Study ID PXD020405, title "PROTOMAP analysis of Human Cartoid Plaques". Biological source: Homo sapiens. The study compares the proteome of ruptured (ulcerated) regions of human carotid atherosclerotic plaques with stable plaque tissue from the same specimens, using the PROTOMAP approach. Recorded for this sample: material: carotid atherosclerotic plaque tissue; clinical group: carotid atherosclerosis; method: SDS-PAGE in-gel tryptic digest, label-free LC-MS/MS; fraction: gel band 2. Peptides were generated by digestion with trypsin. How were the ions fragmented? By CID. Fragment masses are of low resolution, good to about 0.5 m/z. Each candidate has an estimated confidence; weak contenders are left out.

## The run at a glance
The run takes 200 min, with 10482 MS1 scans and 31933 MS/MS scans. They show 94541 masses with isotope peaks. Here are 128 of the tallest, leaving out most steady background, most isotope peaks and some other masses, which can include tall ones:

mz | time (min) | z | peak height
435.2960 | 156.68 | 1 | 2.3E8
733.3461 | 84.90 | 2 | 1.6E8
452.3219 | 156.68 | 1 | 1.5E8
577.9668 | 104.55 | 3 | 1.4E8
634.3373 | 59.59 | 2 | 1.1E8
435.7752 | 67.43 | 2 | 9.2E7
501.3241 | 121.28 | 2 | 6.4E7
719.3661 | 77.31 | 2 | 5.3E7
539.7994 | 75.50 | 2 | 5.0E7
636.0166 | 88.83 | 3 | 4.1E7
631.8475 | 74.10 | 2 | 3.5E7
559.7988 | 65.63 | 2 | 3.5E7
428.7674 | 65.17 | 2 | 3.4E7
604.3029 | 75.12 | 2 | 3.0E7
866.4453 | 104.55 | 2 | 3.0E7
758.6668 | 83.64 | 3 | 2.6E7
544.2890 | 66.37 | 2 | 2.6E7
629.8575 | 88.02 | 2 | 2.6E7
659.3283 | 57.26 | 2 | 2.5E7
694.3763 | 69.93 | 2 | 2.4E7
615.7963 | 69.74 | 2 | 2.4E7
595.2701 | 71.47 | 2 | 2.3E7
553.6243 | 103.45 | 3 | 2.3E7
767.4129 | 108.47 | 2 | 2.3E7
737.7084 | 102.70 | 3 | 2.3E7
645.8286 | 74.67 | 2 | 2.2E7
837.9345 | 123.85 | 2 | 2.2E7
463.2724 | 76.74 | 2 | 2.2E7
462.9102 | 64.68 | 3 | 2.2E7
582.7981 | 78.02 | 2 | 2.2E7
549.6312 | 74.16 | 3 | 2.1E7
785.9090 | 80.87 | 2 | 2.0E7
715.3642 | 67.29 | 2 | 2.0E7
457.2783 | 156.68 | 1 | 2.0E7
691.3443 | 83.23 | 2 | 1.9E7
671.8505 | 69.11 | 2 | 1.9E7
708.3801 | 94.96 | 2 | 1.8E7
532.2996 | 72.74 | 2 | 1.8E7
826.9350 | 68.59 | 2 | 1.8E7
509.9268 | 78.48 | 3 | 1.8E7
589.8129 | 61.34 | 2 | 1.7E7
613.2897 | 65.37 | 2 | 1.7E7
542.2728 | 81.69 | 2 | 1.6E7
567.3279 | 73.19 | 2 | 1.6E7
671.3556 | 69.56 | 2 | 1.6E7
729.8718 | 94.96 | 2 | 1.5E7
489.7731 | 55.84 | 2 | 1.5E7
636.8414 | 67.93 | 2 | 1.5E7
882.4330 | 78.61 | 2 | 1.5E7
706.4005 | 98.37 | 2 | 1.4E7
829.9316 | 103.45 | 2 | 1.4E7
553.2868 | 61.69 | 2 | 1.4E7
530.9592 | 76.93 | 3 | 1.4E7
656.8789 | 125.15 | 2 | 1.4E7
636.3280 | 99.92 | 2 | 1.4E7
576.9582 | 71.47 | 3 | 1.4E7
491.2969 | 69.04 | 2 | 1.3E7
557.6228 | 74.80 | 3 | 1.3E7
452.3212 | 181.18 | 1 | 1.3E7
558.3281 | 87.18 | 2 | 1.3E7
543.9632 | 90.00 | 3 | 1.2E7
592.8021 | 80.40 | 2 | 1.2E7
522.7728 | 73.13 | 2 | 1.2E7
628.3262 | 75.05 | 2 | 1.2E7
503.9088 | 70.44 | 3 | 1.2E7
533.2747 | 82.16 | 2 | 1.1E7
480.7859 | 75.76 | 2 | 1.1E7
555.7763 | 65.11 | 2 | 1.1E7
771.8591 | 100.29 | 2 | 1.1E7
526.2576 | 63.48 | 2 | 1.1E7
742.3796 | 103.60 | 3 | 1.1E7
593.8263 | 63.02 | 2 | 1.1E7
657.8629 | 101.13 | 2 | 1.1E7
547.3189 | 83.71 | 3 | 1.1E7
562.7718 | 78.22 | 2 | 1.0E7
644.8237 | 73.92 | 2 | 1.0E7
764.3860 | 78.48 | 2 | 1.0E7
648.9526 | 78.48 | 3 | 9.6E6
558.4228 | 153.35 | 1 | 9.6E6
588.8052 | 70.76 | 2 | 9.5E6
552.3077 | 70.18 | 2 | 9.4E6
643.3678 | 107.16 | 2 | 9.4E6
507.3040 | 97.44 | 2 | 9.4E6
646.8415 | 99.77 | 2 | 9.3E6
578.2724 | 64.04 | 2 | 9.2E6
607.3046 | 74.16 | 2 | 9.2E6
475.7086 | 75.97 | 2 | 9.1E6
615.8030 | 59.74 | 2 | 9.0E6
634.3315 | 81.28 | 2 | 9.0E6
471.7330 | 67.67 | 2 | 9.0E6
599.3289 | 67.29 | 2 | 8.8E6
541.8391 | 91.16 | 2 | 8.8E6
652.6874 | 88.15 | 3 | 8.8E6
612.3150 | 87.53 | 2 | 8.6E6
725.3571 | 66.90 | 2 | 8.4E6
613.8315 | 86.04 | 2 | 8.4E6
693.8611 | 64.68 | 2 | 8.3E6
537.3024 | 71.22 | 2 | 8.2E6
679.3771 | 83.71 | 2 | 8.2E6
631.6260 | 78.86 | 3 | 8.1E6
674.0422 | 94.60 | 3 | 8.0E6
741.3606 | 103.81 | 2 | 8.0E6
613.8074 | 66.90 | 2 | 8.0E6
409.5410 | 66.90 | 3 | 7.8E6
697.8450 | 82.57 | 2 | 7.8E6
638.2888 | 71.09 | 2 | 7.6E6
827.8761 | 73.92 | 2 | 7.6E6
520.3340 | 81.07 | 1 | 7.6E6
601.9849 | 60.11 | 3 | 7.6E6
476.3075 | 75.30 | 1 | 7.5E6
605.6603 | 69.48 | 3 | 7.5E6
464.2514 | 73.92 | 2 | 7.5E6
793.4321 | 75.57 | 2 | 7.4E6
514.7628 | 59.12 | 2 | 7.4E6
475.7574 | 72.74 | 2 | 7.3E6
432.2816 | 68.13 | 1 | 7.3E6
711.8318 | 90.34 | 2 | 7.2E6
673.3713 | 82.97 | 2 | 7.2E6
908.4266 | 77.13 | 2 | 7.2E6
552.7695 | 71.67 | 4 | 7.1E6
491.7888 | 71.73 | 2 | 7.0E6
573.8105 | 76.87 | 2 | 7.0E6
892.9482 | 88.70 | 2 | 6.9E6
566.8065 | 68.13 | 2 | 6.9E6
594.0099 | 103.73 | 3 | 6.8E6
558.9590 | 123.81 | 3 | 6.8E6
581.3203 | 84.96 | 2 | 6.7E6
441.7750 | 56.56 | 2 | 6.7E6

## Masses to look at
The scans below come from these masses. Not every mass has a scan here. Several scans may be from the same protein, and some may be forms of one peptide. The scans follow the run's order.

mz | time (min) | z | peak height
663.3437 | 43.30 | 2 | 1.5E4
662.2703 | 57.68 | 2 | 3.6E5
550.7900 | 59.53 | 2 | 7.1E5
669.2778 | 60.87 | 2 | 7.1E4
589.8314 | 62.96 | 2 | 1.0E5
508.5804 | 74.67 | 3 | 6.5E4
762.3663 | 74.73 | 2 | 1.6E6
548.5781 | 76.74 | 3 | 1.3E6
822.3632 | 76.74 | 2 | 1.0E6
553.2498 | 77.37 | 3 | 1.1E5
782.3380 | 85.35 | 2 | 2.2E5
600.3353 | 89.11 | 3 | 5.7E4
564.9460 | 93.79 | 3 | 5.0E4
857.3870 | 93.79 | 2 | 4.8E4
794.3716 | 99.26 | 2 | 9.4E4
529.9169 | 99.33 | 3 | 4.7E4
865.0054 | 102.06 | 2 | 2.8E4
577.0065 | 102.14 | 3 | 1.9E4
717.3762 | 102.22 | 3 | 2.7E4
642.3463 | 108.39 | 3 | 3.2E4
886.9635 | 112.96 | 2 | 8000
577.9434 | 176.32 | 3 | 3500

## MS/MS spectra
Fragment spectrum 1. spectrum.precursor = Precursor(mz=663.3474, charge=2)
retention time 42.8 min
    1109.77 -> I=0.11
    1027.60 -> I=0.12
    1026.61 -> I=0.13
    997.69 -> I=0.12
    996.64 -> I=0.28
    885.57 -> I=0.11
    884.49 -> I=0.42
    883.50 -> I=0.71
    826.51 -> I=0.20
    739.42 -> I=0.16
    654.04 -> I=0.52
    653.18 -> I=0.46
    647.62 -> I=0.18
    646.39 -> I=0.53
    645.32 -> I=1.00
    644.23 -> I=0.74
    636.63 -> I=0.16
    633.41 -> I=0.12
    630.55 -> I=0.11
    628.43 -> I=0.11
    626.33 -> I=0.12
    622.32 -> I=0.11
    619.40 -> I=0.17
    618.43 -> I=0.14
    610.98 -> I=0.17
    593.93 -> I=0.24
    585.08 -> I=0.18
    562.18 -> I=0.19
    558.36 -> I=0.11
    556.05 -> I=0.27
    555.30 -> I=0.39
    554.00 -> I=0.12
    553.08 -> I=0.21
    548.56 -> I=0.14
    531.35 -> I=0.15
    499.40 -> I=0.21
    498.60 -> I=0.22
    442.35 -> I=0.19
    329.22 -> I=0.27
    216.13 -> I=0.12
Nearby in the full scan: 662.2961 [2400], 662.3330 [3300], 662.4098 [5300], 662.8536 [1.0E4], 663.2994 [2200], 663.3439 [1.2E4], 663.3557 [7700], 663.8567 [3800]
Fragment annotation: nothing assigned
Ranked matches: no reliable match

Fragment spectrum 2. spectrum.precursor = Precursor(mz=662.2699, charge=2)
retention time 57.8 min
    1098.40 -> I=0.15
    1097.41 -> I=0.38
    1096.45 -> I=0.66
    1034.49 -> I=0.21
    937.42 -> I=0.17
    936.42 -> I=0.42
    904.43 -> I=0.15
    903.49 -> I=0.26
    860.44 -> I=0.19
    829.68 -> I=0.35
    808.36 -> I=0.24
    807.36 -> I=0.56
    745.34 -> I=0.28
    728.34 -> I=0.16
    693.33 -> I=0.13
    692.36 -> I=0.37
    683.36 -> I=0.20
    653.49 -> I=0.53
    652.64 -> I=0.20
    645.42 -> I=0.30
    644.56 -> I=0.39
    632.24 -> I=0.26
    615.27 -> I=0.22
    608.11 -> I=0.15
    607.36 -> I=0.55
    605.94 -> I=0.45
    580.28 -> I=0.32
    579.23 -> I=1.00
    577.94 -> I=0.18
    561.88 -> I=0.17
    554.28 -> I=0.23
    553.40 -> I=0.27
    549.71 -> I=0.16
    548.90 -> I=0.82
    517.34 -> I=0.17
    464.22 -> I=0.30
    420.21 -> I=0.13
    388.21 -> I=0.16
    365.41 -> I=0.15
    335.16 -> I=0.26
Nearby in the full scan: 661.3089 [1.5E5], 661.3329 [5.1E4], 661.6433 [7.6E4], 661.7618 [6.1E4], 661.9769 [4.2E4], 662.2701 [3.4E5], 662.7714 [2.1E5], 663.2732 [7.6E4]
Fragment annotation:
335.16  y2
464.22  y3
579.23  y4
692.36  y5
807.36  y6
936.42  y7
1096.45  y8
548.90  y8++
605.94  y9++
388.21  b3
517.34  b4
632.24  b5
745.34  b6
860.44  b7
615.27  b5-NH3
728.34  b6-NH3
653.49  precursor-H2O++
580.28  y4 13C
693.33  y5 13C
808.36  y6 13C
937.42  y7 13C
1097.41  y8 13C
Ranked matches: {"LNC(cam)EDIDEC(cam)R": "99%"}

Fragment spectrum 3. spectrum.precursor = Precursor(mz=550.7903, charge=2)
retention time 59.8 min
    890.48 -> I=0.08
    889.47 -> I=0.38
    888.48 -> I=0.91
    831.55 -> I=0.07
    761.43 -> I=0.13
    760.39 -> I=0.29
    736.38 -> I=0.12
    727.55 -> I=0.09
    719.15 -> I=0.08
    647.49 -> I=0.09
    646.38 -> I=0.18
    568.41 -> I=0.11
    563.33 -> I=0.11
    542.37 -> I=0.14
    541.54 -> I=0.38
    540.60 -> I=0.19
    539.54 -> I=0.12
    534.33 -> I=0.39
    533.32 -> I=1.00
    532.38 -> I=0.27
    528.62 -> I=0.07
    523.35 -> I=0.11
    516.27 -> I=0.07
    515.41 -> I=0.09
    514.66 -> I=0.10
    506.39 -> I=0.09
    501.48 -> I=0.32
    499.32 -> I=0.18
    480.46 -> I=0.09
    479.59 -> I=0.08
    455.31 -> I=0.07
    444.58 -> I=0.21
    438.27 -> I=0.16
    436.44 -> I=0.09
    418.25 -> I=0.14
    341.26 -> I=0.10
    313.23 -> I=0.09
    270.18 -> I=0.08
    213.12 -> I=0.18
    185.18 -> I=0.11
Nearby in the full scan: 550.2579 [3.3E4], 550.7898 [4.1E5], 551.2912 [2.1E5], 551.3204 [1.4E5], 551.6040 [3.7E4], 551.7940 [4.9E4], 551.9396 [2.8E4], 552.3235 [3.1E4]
Fragment annotation:
646.38  y6
760.39  y7
888.48  y8
213.12  b2
455.31  b4
438.27  b4-NH3
185.18  a2
313.23  a3
341.26  y3-H2O or b3
541.54  precursor-H2O++
647.49  y6 13C
761.43  y7 13C
889.47  y8 13C
Ranked matches: {"N(deam)PQNSTVLAR": "35%"}

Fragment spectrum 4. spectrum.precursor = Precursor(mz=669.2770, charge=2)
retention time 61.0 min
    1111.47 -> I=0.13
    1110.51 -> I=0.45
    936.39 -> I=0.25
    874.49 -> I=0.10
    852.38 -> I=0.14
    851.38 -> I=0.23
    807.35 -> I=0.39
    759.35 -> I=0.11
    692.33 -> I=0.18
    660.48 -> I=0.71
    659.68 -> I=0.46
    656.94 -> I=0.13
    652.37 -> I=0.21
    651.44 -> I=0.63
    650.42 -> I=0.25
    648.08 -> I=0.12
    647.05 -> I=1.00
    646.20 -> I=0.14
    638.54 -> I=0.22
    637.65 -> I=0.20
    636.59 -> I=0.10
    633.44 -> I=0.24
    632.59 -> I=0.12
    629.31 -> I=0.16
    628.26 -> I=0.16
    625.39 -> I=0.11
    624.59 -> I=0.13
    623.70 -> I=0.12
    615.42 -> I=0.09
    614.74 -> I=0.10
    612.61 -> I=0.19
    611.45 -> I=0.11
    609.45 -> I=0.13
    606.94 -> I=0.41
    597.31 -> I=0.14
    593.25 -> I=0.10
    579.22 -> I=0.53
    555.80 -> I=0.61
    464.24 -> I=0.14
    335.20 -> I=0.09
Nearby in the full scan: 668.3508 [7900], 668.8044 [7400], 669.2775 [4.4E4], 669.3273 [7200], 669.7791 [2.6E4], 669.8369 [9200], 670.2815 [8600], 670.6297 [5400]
Relative to scan 2, this peptide measures about 14.01 Da heavier. The peaks in common include that scan's y2, y3, y4, y5, y6 and y7. Shifted by that mass, divided by the ion's charge: that scan's b5 to 646.20, b6 to 759.35, b7 to 874.49, y8 to 1110.51, y8++ to 555.80.
Fragment annotation:
335.20  y2
464.24  y3
579.22  y4
692.33  y5
807.35  y6
936.39  y7
1110.51  y8
555.80  y8++
646.20  b5
759.35  b6
874.49  b7
628.26  b5-H2O
629.31  b5-NH3
660.48  precursor-H2O++
1111.47  y8 13C
Ranked matches: {"LNC(pam)EDIDEC(cam)R": "90%"}

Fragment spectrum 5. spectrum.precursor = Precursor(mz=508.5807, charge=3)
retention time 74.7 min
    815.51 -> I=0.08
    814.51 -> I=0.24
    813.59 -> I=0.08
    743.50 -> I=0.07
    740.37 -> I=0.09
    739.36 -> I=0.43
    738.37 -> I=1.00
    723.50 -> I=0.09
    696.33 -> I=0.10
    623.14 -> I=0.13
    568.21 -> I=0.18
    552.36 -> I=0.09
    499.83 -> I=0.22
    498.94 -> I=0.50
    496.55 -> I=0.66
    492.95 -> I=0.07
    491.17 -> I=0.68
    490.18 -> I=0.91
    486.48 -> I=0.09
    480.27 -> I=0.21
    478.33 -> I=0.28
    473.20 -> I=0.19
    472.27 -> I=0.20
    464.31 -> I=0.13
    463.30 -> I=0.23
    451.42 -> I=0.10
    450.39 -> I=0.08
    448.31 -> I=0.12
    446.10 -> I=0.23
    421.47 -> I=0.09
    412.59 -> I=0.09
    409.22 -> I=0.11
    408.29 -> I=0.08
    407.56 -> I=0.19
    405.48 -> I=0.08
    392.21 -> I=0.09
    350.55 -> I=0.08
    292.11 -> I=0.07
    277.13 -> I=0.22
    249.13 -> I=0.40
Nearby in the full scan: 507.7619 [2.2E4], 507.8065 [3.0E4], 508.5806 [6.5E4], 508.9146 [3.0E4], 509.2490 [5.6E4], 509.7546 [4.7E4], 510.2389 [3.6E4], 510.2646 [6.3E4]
Fragment annotation:
568.21  y4
696.33  y5
412.59  y6++
463.30  y7++
350.55  b6++
Ranked matches: {"EIENLTQQYEEK": "90%"}

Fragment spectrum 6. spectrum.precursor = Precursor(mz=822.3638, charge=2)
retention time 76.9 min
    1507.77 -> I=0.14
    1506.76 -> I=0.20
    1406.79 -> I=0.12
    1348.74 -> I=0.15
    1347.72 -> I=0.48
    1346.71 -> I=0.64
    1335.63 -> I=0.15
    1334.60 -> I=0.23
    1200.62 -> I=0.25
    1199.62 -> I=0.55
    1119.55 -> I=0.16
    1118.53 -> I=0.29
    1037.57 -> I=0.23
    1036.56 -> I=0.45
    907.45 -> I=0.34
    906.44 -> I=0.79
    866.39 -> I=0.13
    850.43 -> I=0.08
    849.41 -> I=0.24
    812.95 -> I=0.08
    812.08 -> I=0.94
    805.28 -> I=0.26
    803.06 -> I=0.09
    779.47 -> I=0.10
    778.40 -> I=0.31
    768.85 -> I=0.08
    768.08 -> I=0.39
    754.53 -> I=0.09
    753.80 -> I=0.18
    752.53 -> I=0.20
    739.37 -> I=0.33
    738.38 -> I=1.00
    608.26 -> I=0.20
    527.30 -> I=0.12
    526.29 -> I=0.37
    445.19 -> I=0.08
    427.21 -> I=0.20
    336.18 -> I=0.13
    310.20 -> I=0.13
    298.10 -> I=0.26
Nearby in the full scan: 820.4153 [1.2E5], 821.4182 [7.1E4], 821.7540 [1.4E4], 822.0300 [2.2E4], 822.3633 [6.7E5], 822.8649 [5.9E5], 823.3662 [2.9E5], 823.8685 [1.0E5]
Fragment annotation:
310.20  y2
526.29  y4
738.38  y6
866.39  y7
1036.56  y9
1199.62  y10
1346.71  y11
1506.76  y12
753.80  y12++
298.10  b2
445.19  b3
608.26  b4
778.40  b6
906.44  b7
1118.53  b9
1334.60  b11
849.41  y7-NH3
427.21  b3-H2O
527.30  y4 13C
739.37  y6 13C
779.47  b6 13C
850.43  y7-NH3 13C
907.45  b7 13C
1037.57  y9 13C
1119.55  b9 13C
1200.62  y10 13C
1335.63  b11 13C
1347.72  y11 13C
1507.77  y12 13C
Ranked matches: {"HC(cam)FYGLQPDSEYK": "99%"}

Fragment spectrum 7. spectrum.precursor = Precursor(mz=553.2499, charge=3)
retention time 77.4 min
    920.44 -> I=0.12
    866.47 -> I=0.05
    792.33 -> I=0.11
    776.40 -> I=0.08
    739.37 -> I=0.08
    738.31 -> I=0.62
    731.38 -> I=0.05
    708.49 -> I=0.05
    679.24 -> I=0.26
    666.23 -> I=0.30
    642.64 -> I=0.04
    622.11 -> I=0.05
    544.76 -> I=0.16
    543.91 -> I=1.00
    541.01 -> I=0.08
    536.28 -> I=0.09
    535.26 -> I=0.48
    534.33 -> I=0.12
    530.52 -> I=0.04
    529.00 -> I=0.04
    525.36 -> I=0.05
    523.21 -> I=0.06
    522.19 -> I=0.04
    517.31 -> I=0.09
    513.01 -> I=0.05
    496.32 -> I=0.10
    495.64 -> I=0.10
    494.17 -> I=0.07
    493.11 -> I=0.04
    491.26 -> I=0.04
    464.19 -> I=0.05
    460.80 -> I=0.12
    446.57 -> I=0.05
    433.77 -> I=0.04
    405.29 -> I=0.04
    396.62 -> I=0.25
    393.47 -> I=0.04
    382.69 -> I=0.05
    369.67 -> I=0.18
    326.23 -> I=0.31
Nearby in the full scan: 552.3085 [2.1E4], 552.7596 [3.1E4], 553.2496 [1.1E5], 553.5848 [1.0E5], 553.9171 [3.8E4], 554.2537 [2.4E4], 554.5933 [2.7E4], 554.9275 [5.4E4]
Fragment annotation:
738.31  y6
369.67  y6++
866.47  y7
433.77  y7++
622.11  b4
679.24  b5
792.33  b6
396.62  b6++
920.44  b7
460.80  b7++
666.23  b11-NH3++ or b11-H2O++
739.37  y6 13C
Ranked matches: {"HC(pam)FYGLQPDSEYK": "35%"}

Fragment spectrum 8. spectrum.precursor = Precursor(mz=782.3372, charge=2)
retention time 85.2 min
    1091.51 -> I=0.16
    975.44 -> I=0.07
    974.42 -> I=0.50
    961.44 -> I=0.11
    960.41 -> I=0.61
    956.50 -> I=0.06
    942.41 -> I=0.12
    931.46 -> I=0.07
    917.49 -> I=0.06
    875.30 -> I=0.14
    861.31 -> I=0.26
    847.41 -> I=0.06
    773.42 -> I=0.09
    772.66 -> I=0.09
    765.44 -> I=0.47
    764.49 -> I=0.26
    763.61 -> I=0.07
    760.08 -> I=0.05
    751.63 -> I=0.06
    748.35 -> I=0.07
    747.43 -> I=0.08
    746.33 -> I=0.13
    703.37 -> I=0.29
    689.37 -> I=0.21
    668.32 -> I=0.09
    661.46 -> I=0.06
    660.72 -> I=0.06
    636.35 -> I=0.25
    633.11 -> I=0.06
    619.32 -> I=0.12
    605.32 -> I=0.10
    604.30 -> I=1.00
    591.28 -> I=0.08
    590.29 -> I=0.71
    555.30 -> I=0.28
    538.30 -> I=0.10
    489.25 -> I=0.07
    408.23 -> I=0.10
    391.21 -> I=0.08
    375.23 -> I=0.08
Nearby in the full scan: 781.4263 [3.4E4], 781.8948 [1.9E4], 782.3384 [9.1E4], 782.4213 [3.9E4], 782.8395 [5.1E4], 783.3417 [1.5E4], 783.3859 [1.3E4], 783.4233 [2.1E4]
Fragment annotation:
604.30  y5
703.37  y6
931.46  y8
1091.51  y9
668.32  y11++
633.11  b5
861.31  b7
960.41  b8
375.23  y3-NH3
489.25  y4-H2O
942.41  b8-H2O
605.32  y5 13C
961.44  b8 13C
Ranked matches: {"DIDEC(cam)DIVPDAC(pam)K": "70%"}

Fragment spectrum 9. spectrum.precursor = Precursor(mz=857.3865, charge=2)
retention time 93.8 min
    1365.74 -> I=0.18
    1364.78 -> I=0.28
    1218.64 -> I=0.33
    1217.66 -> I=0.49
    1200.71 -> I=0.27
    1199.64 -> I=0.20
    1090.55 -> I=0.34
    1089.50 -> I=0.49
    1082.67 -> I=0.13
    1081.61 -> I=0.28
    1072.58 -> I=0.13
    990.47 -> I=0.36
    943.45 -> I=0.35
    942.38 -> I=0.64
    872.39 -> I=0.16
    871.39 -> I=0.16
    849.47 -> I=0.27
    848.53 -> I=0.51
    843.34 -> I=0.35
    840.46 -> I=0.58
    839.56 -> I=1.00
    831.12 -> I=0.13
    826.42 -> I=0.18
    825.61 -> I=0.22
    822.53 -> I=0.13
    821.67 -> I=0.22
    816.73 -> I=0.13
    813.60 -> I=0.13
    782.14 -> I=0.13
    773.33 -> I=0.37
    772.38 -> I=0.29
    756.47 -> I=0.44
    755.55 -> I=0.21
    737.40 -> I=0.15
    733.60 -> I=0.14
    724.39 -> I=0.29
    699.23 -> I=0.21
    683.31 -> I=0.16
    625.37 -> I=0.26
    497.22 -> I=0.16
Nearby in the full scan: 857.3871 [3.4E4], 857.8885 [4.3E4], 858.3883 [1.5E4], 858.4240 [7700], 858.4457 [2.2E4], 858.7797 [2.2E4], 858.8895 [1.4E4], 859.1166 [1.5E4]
Fragment annotation:
497.22  y4
625.37  y5
724.39  y6
871.39  y7
942.38  y8
772.38  b8
843.34  b9
990.47  b10
1089.50  b11
1217.66  b12
1364.78  b13
1072.58  b11-NH3
1199.64  b12-H2O
1200.71  b12-NH3
848.53  precursor-H2O++
943.45  y8 13C
1090.55  b11 13C
1218.64  b12 13C
1365.74  b13 13C
Ranked matches: {"IGTDGTQVAM(ox)VQFTDD": "90%"}

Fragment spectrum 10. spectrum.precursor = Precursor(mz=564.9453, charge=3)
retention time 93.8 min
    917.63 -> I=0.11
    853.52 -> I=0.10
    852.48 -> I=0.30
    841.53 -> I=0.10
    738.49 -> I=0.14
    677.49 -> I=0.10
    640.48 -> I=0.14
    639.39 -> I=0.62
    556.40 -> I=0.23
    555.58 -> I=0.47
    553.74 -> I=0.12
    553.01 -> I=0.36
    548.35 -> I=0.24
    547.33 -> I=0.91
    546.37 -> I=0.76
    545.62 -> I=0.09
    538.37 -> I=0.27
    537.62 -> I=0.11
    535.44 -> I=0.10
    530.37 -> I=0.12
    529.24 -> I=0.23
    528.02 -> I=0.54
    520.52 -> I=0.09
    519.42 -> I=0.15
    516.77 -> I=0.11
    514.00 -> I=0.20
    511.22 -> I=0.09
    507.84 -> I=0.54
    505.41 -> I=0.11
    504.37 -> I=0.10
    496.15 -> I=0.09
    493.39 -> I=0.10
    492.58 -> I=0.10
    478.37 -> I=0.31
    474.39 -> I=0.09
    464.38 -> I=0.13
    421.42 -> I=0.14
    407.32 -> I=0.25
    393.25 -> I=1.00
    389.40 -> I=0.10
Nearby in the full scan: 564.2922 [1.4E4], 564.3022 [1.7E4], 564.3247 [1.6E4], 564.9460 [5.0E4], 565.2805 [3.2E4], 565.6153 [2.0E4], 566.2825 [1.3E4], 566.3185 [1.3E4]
Fragment annotation: nothing assigned
Ranked matches: unknown

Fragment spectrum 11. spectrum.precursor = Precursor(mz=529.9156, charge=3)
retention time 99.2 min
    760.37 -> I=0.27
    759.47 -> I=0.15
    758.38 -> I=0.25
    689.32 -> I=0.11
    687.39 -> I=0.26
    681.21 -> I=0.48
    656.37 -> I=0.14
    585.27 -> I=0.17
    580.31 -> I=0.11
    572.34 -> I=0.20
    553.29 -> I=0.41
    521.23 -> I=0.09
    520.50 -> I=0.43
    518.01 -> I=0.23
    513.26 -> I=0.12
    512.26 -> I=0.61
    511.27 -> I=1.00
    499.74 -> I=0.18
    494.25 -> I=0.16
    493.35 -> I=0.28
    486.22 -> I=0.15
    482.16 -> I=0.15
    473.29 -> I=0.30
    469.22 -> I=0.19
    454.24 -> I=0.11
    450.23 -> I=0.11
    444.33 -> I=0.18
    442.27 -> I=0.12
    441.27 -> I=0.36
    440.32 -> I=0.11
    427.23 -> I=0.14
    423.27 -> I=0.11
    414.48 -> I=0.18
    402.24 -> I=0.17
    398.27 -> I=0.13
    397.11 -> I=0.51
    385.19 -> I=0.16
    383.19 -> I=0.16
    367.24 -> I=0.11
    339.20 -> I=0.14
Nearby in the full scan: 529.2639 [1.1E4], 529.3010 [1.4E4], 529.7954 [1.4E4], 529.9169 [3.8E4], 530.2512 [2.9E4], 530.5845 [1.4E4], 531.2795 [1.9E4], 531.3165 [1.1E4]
Fragment annotation:
482.16  y3
553.29  y4
681.21  y5
450.23  y7++
580.31  y9++
687.39  y11++
689.32  b6
760.37  b7
454.24  b8++
Ranked matches: {"ITDVIM(ox)AFQAM(ox)C(cam)R": "99%"}

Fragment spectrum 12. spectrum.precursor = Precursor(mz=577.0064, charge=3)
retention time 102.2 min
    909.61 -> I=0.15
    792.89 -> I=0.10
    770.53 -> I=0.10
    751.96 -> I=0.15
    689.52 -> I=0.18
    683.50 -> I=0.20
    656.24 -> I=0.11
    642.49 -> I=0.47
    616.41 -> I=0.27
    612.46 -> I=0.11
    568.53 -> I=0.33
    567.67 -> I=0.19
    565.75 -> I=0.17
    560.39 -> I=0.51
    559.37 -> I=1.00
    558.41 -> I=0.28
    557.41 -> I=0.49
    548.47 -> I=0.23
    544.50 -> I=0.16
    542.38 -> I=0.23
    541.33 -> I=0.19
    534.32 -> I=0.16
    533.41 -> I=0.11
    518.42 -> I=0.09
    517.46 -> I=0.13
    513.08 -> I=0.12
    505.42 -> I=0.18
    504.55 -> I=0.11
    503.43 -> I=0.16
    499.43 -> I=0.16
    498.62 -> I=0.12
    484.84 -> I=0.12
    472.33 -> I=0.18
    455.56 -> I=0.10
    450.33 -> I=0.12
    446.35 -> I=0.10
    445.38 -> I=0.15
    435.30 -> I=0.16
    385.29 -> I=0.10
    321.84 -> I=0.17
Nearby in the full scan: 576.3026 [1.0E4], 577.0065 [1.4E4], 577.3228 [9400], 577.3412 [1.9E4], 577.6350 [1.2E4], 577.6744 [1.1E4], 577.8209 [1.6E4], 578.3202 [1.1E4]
Fragment annotation:
642.49  y6
321.84  y6++
770.53  y7
557.41  y10++
751.96  y13++
503.43  b4
616.41  b5
544.50  b9++
Ranked matches: {"ILLYISQQQPVTVAR": "90%"}

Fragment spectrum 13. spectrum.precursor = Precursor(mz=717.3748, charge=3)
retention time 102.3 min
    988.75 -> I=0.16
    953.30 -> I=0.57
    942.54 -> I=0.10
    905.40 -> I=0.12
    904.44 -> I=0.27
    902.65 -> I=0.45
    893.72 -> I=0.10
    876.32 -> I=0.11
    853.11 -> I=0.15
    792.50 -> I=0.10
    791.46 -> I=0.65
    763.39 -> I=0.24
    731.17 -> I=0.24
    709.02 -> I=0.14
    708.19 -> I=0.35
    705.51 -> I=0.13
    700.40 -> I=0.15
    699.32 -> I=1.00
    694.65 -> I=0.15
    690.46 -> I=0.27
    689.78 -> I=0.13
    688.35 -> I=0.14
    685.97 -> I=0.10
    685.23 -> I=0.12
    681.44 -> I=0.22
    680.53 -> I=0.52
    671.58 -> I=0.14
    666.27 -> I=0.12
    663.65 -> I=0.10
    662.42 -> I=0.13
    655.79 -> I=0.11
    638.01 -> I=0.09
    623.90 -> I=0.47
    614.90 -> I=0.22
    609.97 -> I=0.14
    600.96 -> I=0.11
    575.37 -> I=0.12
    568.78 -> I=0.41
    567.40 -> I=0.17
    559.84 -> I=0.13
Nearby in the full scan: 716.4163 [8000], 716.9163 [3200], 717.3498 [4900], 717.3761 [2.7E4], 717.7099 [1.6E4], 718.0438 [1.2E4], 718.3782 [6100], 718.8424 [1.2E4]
Fragment annotation:
575.37  y5
662.42  y6
763.39  y7
876.32  y8
559.84  y10++
680.53  b7
638.01  b13++
694.65  b14++
853.11  b17++
902.65  b18++
953.30  b19++
988.75  b20++
681.44  b7 13C
Ranked matches: {"(fo)-ASAHAITGPPTELITSEVTAR": "40%", "ASAHAITGPPTELITS(fo)EVTAR": "35%", "ASAHAITGPPTELIT(fo)SEVTAR": "10%"}
Localization is not certain.

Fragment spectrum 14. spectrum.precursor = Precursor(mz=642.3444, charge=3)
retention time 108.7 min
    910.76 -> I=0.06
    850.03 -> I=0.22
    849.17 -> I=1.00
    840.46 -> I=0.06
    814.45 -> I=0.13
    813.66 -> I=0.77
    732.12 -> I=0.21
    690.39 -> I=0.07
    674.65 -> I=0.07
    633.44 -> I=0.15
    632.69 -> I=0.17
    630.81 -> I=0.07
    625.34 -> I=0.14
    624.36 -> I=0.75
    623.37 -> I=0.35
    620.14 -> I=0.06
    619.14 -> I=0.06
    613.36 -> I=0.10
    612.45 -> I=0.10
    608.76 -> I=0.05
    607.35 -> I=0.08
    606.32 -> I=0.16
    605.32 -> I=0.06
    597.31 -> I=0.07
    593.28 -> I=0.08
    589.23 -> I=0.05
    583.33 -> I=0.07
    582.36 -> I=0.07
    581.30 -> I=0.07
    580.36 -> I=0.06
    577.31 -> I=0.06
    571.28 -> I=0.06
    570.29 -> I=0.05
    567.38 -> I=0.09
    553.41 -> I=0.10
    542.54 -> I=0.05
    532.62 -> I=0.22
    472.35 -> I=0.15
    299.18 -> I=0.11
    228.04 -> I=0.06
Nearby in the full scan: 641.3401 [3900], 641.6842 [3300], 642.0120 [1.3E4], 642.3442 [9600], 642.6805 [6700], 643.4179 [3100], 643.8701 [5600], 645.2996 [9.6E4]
Fragment annotation: nothing assigned
Ranked matches: none found

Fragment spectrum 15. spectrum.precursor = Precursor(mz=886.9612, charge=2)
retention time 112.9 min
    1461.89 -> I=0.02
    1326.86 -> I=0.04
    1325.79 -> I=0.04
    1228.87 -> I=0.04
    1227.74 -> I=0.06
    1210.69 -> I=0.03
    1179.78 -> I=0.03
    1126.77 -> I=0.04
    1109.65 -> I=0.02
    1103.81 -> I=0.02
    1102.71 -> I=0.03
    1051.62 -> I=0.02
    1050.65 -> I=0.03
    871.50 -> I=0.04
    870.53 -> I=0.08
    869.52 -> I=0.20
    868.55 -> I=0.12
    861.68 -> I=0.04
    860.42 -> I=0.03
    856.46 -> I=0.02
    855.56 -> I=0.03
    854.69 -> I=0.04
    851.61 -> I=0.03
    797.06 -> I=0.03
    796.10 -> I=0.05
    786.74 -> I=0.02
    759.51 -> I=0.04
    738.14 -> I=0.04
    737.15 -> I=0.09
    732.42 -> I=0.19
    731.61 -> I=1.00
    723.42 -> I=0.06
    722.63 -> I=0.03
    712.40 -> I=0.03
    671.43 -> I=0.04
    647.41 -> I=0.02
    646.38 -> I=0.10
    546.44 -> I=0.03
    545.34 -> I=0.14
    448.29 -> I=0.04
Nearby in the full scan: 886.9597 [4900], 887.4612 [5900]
Fragment annotation:
448.29  y4
545.34  y5
646.38  y6
759.51  y7
1102.71  y10
671.43  b6
854.69  y8-H2O
1326.86  y12-NH3
1109.65  b10-H2O
1210.69  b11-H2O
546.44  y5 13C
647.41  y6 13C
1103.81  y10 13C
Ranked matches: {"SLNN(deam)QIETLLTPEGSR": "30%", "SLN(deam)NQIETLLTPEGSR": "15%", "SLNNQIETLLTPEGSR picked at isotope +1": "10%", "SLNNQ(deam)IETLLTPEGSR": "5%"}

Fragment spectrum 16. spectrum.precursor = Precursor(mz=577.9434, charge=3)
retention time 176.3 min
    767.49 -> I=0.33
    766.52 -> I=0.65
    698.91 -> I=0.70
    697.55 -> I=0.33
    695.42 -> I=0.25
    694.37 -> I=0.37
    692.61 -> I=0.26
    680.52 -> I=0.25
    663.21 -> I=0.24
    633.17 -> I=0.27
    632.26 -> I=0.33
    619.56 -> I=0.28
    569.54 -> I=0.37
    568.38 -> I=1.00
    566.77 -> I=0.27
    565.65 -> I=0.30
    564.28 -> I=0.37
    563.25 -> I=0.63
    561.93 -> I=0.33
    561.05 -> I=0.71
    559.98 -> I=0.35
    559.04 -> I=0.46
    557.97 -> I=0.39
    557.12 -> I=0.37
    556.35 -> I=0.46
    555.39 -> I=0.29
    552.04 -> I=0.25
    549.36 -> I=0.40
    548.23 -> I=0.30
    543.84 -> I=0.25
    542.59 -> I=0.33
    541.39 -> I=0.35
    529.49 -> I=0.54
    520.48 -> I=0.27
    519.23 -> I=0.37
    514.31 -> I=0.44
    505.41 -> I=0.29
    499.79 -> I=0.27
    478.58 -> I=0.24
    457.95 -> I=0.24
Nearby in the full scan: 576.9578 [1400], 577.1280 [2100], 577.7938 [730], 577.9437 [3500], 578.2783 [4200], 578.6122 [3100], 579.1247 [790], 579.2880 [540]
Fragment annotation:
766.52  y6
694.37  y11++
519.23  b9++
767.49  y6 13C
Ranked matches: {"SKEDTIYEADLQ(deam)YR": "50%"}

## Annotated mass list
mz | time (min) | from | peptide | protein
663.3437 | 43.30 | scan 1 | unknown | -
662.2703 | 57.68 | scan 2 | LNC(cam)EDIDEC(cam)R | EFEMP1
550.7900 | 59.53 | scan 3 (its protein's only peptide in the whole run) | N(deam)PQNSTVLAR (only a guess) | TCOF1, if the peptide is right (rests on one peptide)
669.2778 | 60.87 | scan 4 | LNC(pam)EDIDEC(cam)R | EFEMP1
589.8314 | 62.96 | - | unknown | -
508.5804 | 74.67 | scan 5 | EIENLTQQYEEK | MYH11
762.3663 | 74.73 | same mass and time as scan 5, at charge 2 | EIENLTQQYEEK | MYH11
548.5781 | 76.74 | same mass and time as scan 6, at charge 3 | HC(cam)FYGLQPDSEYK | COL14A1
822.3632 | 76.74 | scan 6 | HC(cam)FYGLQPDSEYK | COL14A1
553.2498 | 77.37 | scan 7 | HC(pam)FYGLQPDSEYK (only a guess) | COL14A1, if the peptide is right
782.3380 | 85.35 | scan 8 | DIDEC(cam)DIVPDAC(pam)K (uncertain) | EFEMP1, if the peptide is right
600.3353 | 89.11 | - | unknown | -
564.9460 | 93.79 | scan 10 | unknown | -
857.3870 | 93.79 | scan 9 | IGTDGTQVAM(ox)VQFTDD | COL14A1
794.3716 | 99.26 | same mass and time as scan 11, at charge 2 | ITDVIM(ox)AFQAM(ox)C(cam)R | MYH11
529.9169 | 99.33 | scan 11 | ITDVIM(ox)AFQAM(ox)C(cam)R | MYH11
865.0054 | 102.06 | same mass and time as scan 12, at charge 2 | ILLYISQQQPVTVAR | FKBP15
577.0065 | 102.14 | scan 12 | ILLYISQQQPVTVAR | FKBP15
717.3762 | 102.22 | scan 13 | (fo)-ASAHAITGPPTELITSEVTAR (site uncertain) | COL14A1
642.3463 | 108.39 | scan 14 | unknown | -
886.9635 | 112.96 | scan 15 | SLNN(deam)QIETLLTPEGSR (only a guess) | COL1A2, if the peptide is right
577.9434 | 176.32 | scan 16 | SKEDTIYEADLQ(deam)YR (uncertain) | ITGA1, if the peptide is right

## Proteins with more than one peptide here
- Scans 5 and 11: 2 peptides of Myosin-11 (MYH11, P35749). These scans cover residues 786-798 and 1400-1411 of its 1972 residues.
- Scans 6, 9 and 13: 3 peptides of Collagen alpha-1(XIV) chain (COL14A1, Q05707). These scans cover residues 347-367, 972-984 and 1065-1080 of its 1796 residues. Scan 7 may belong here too.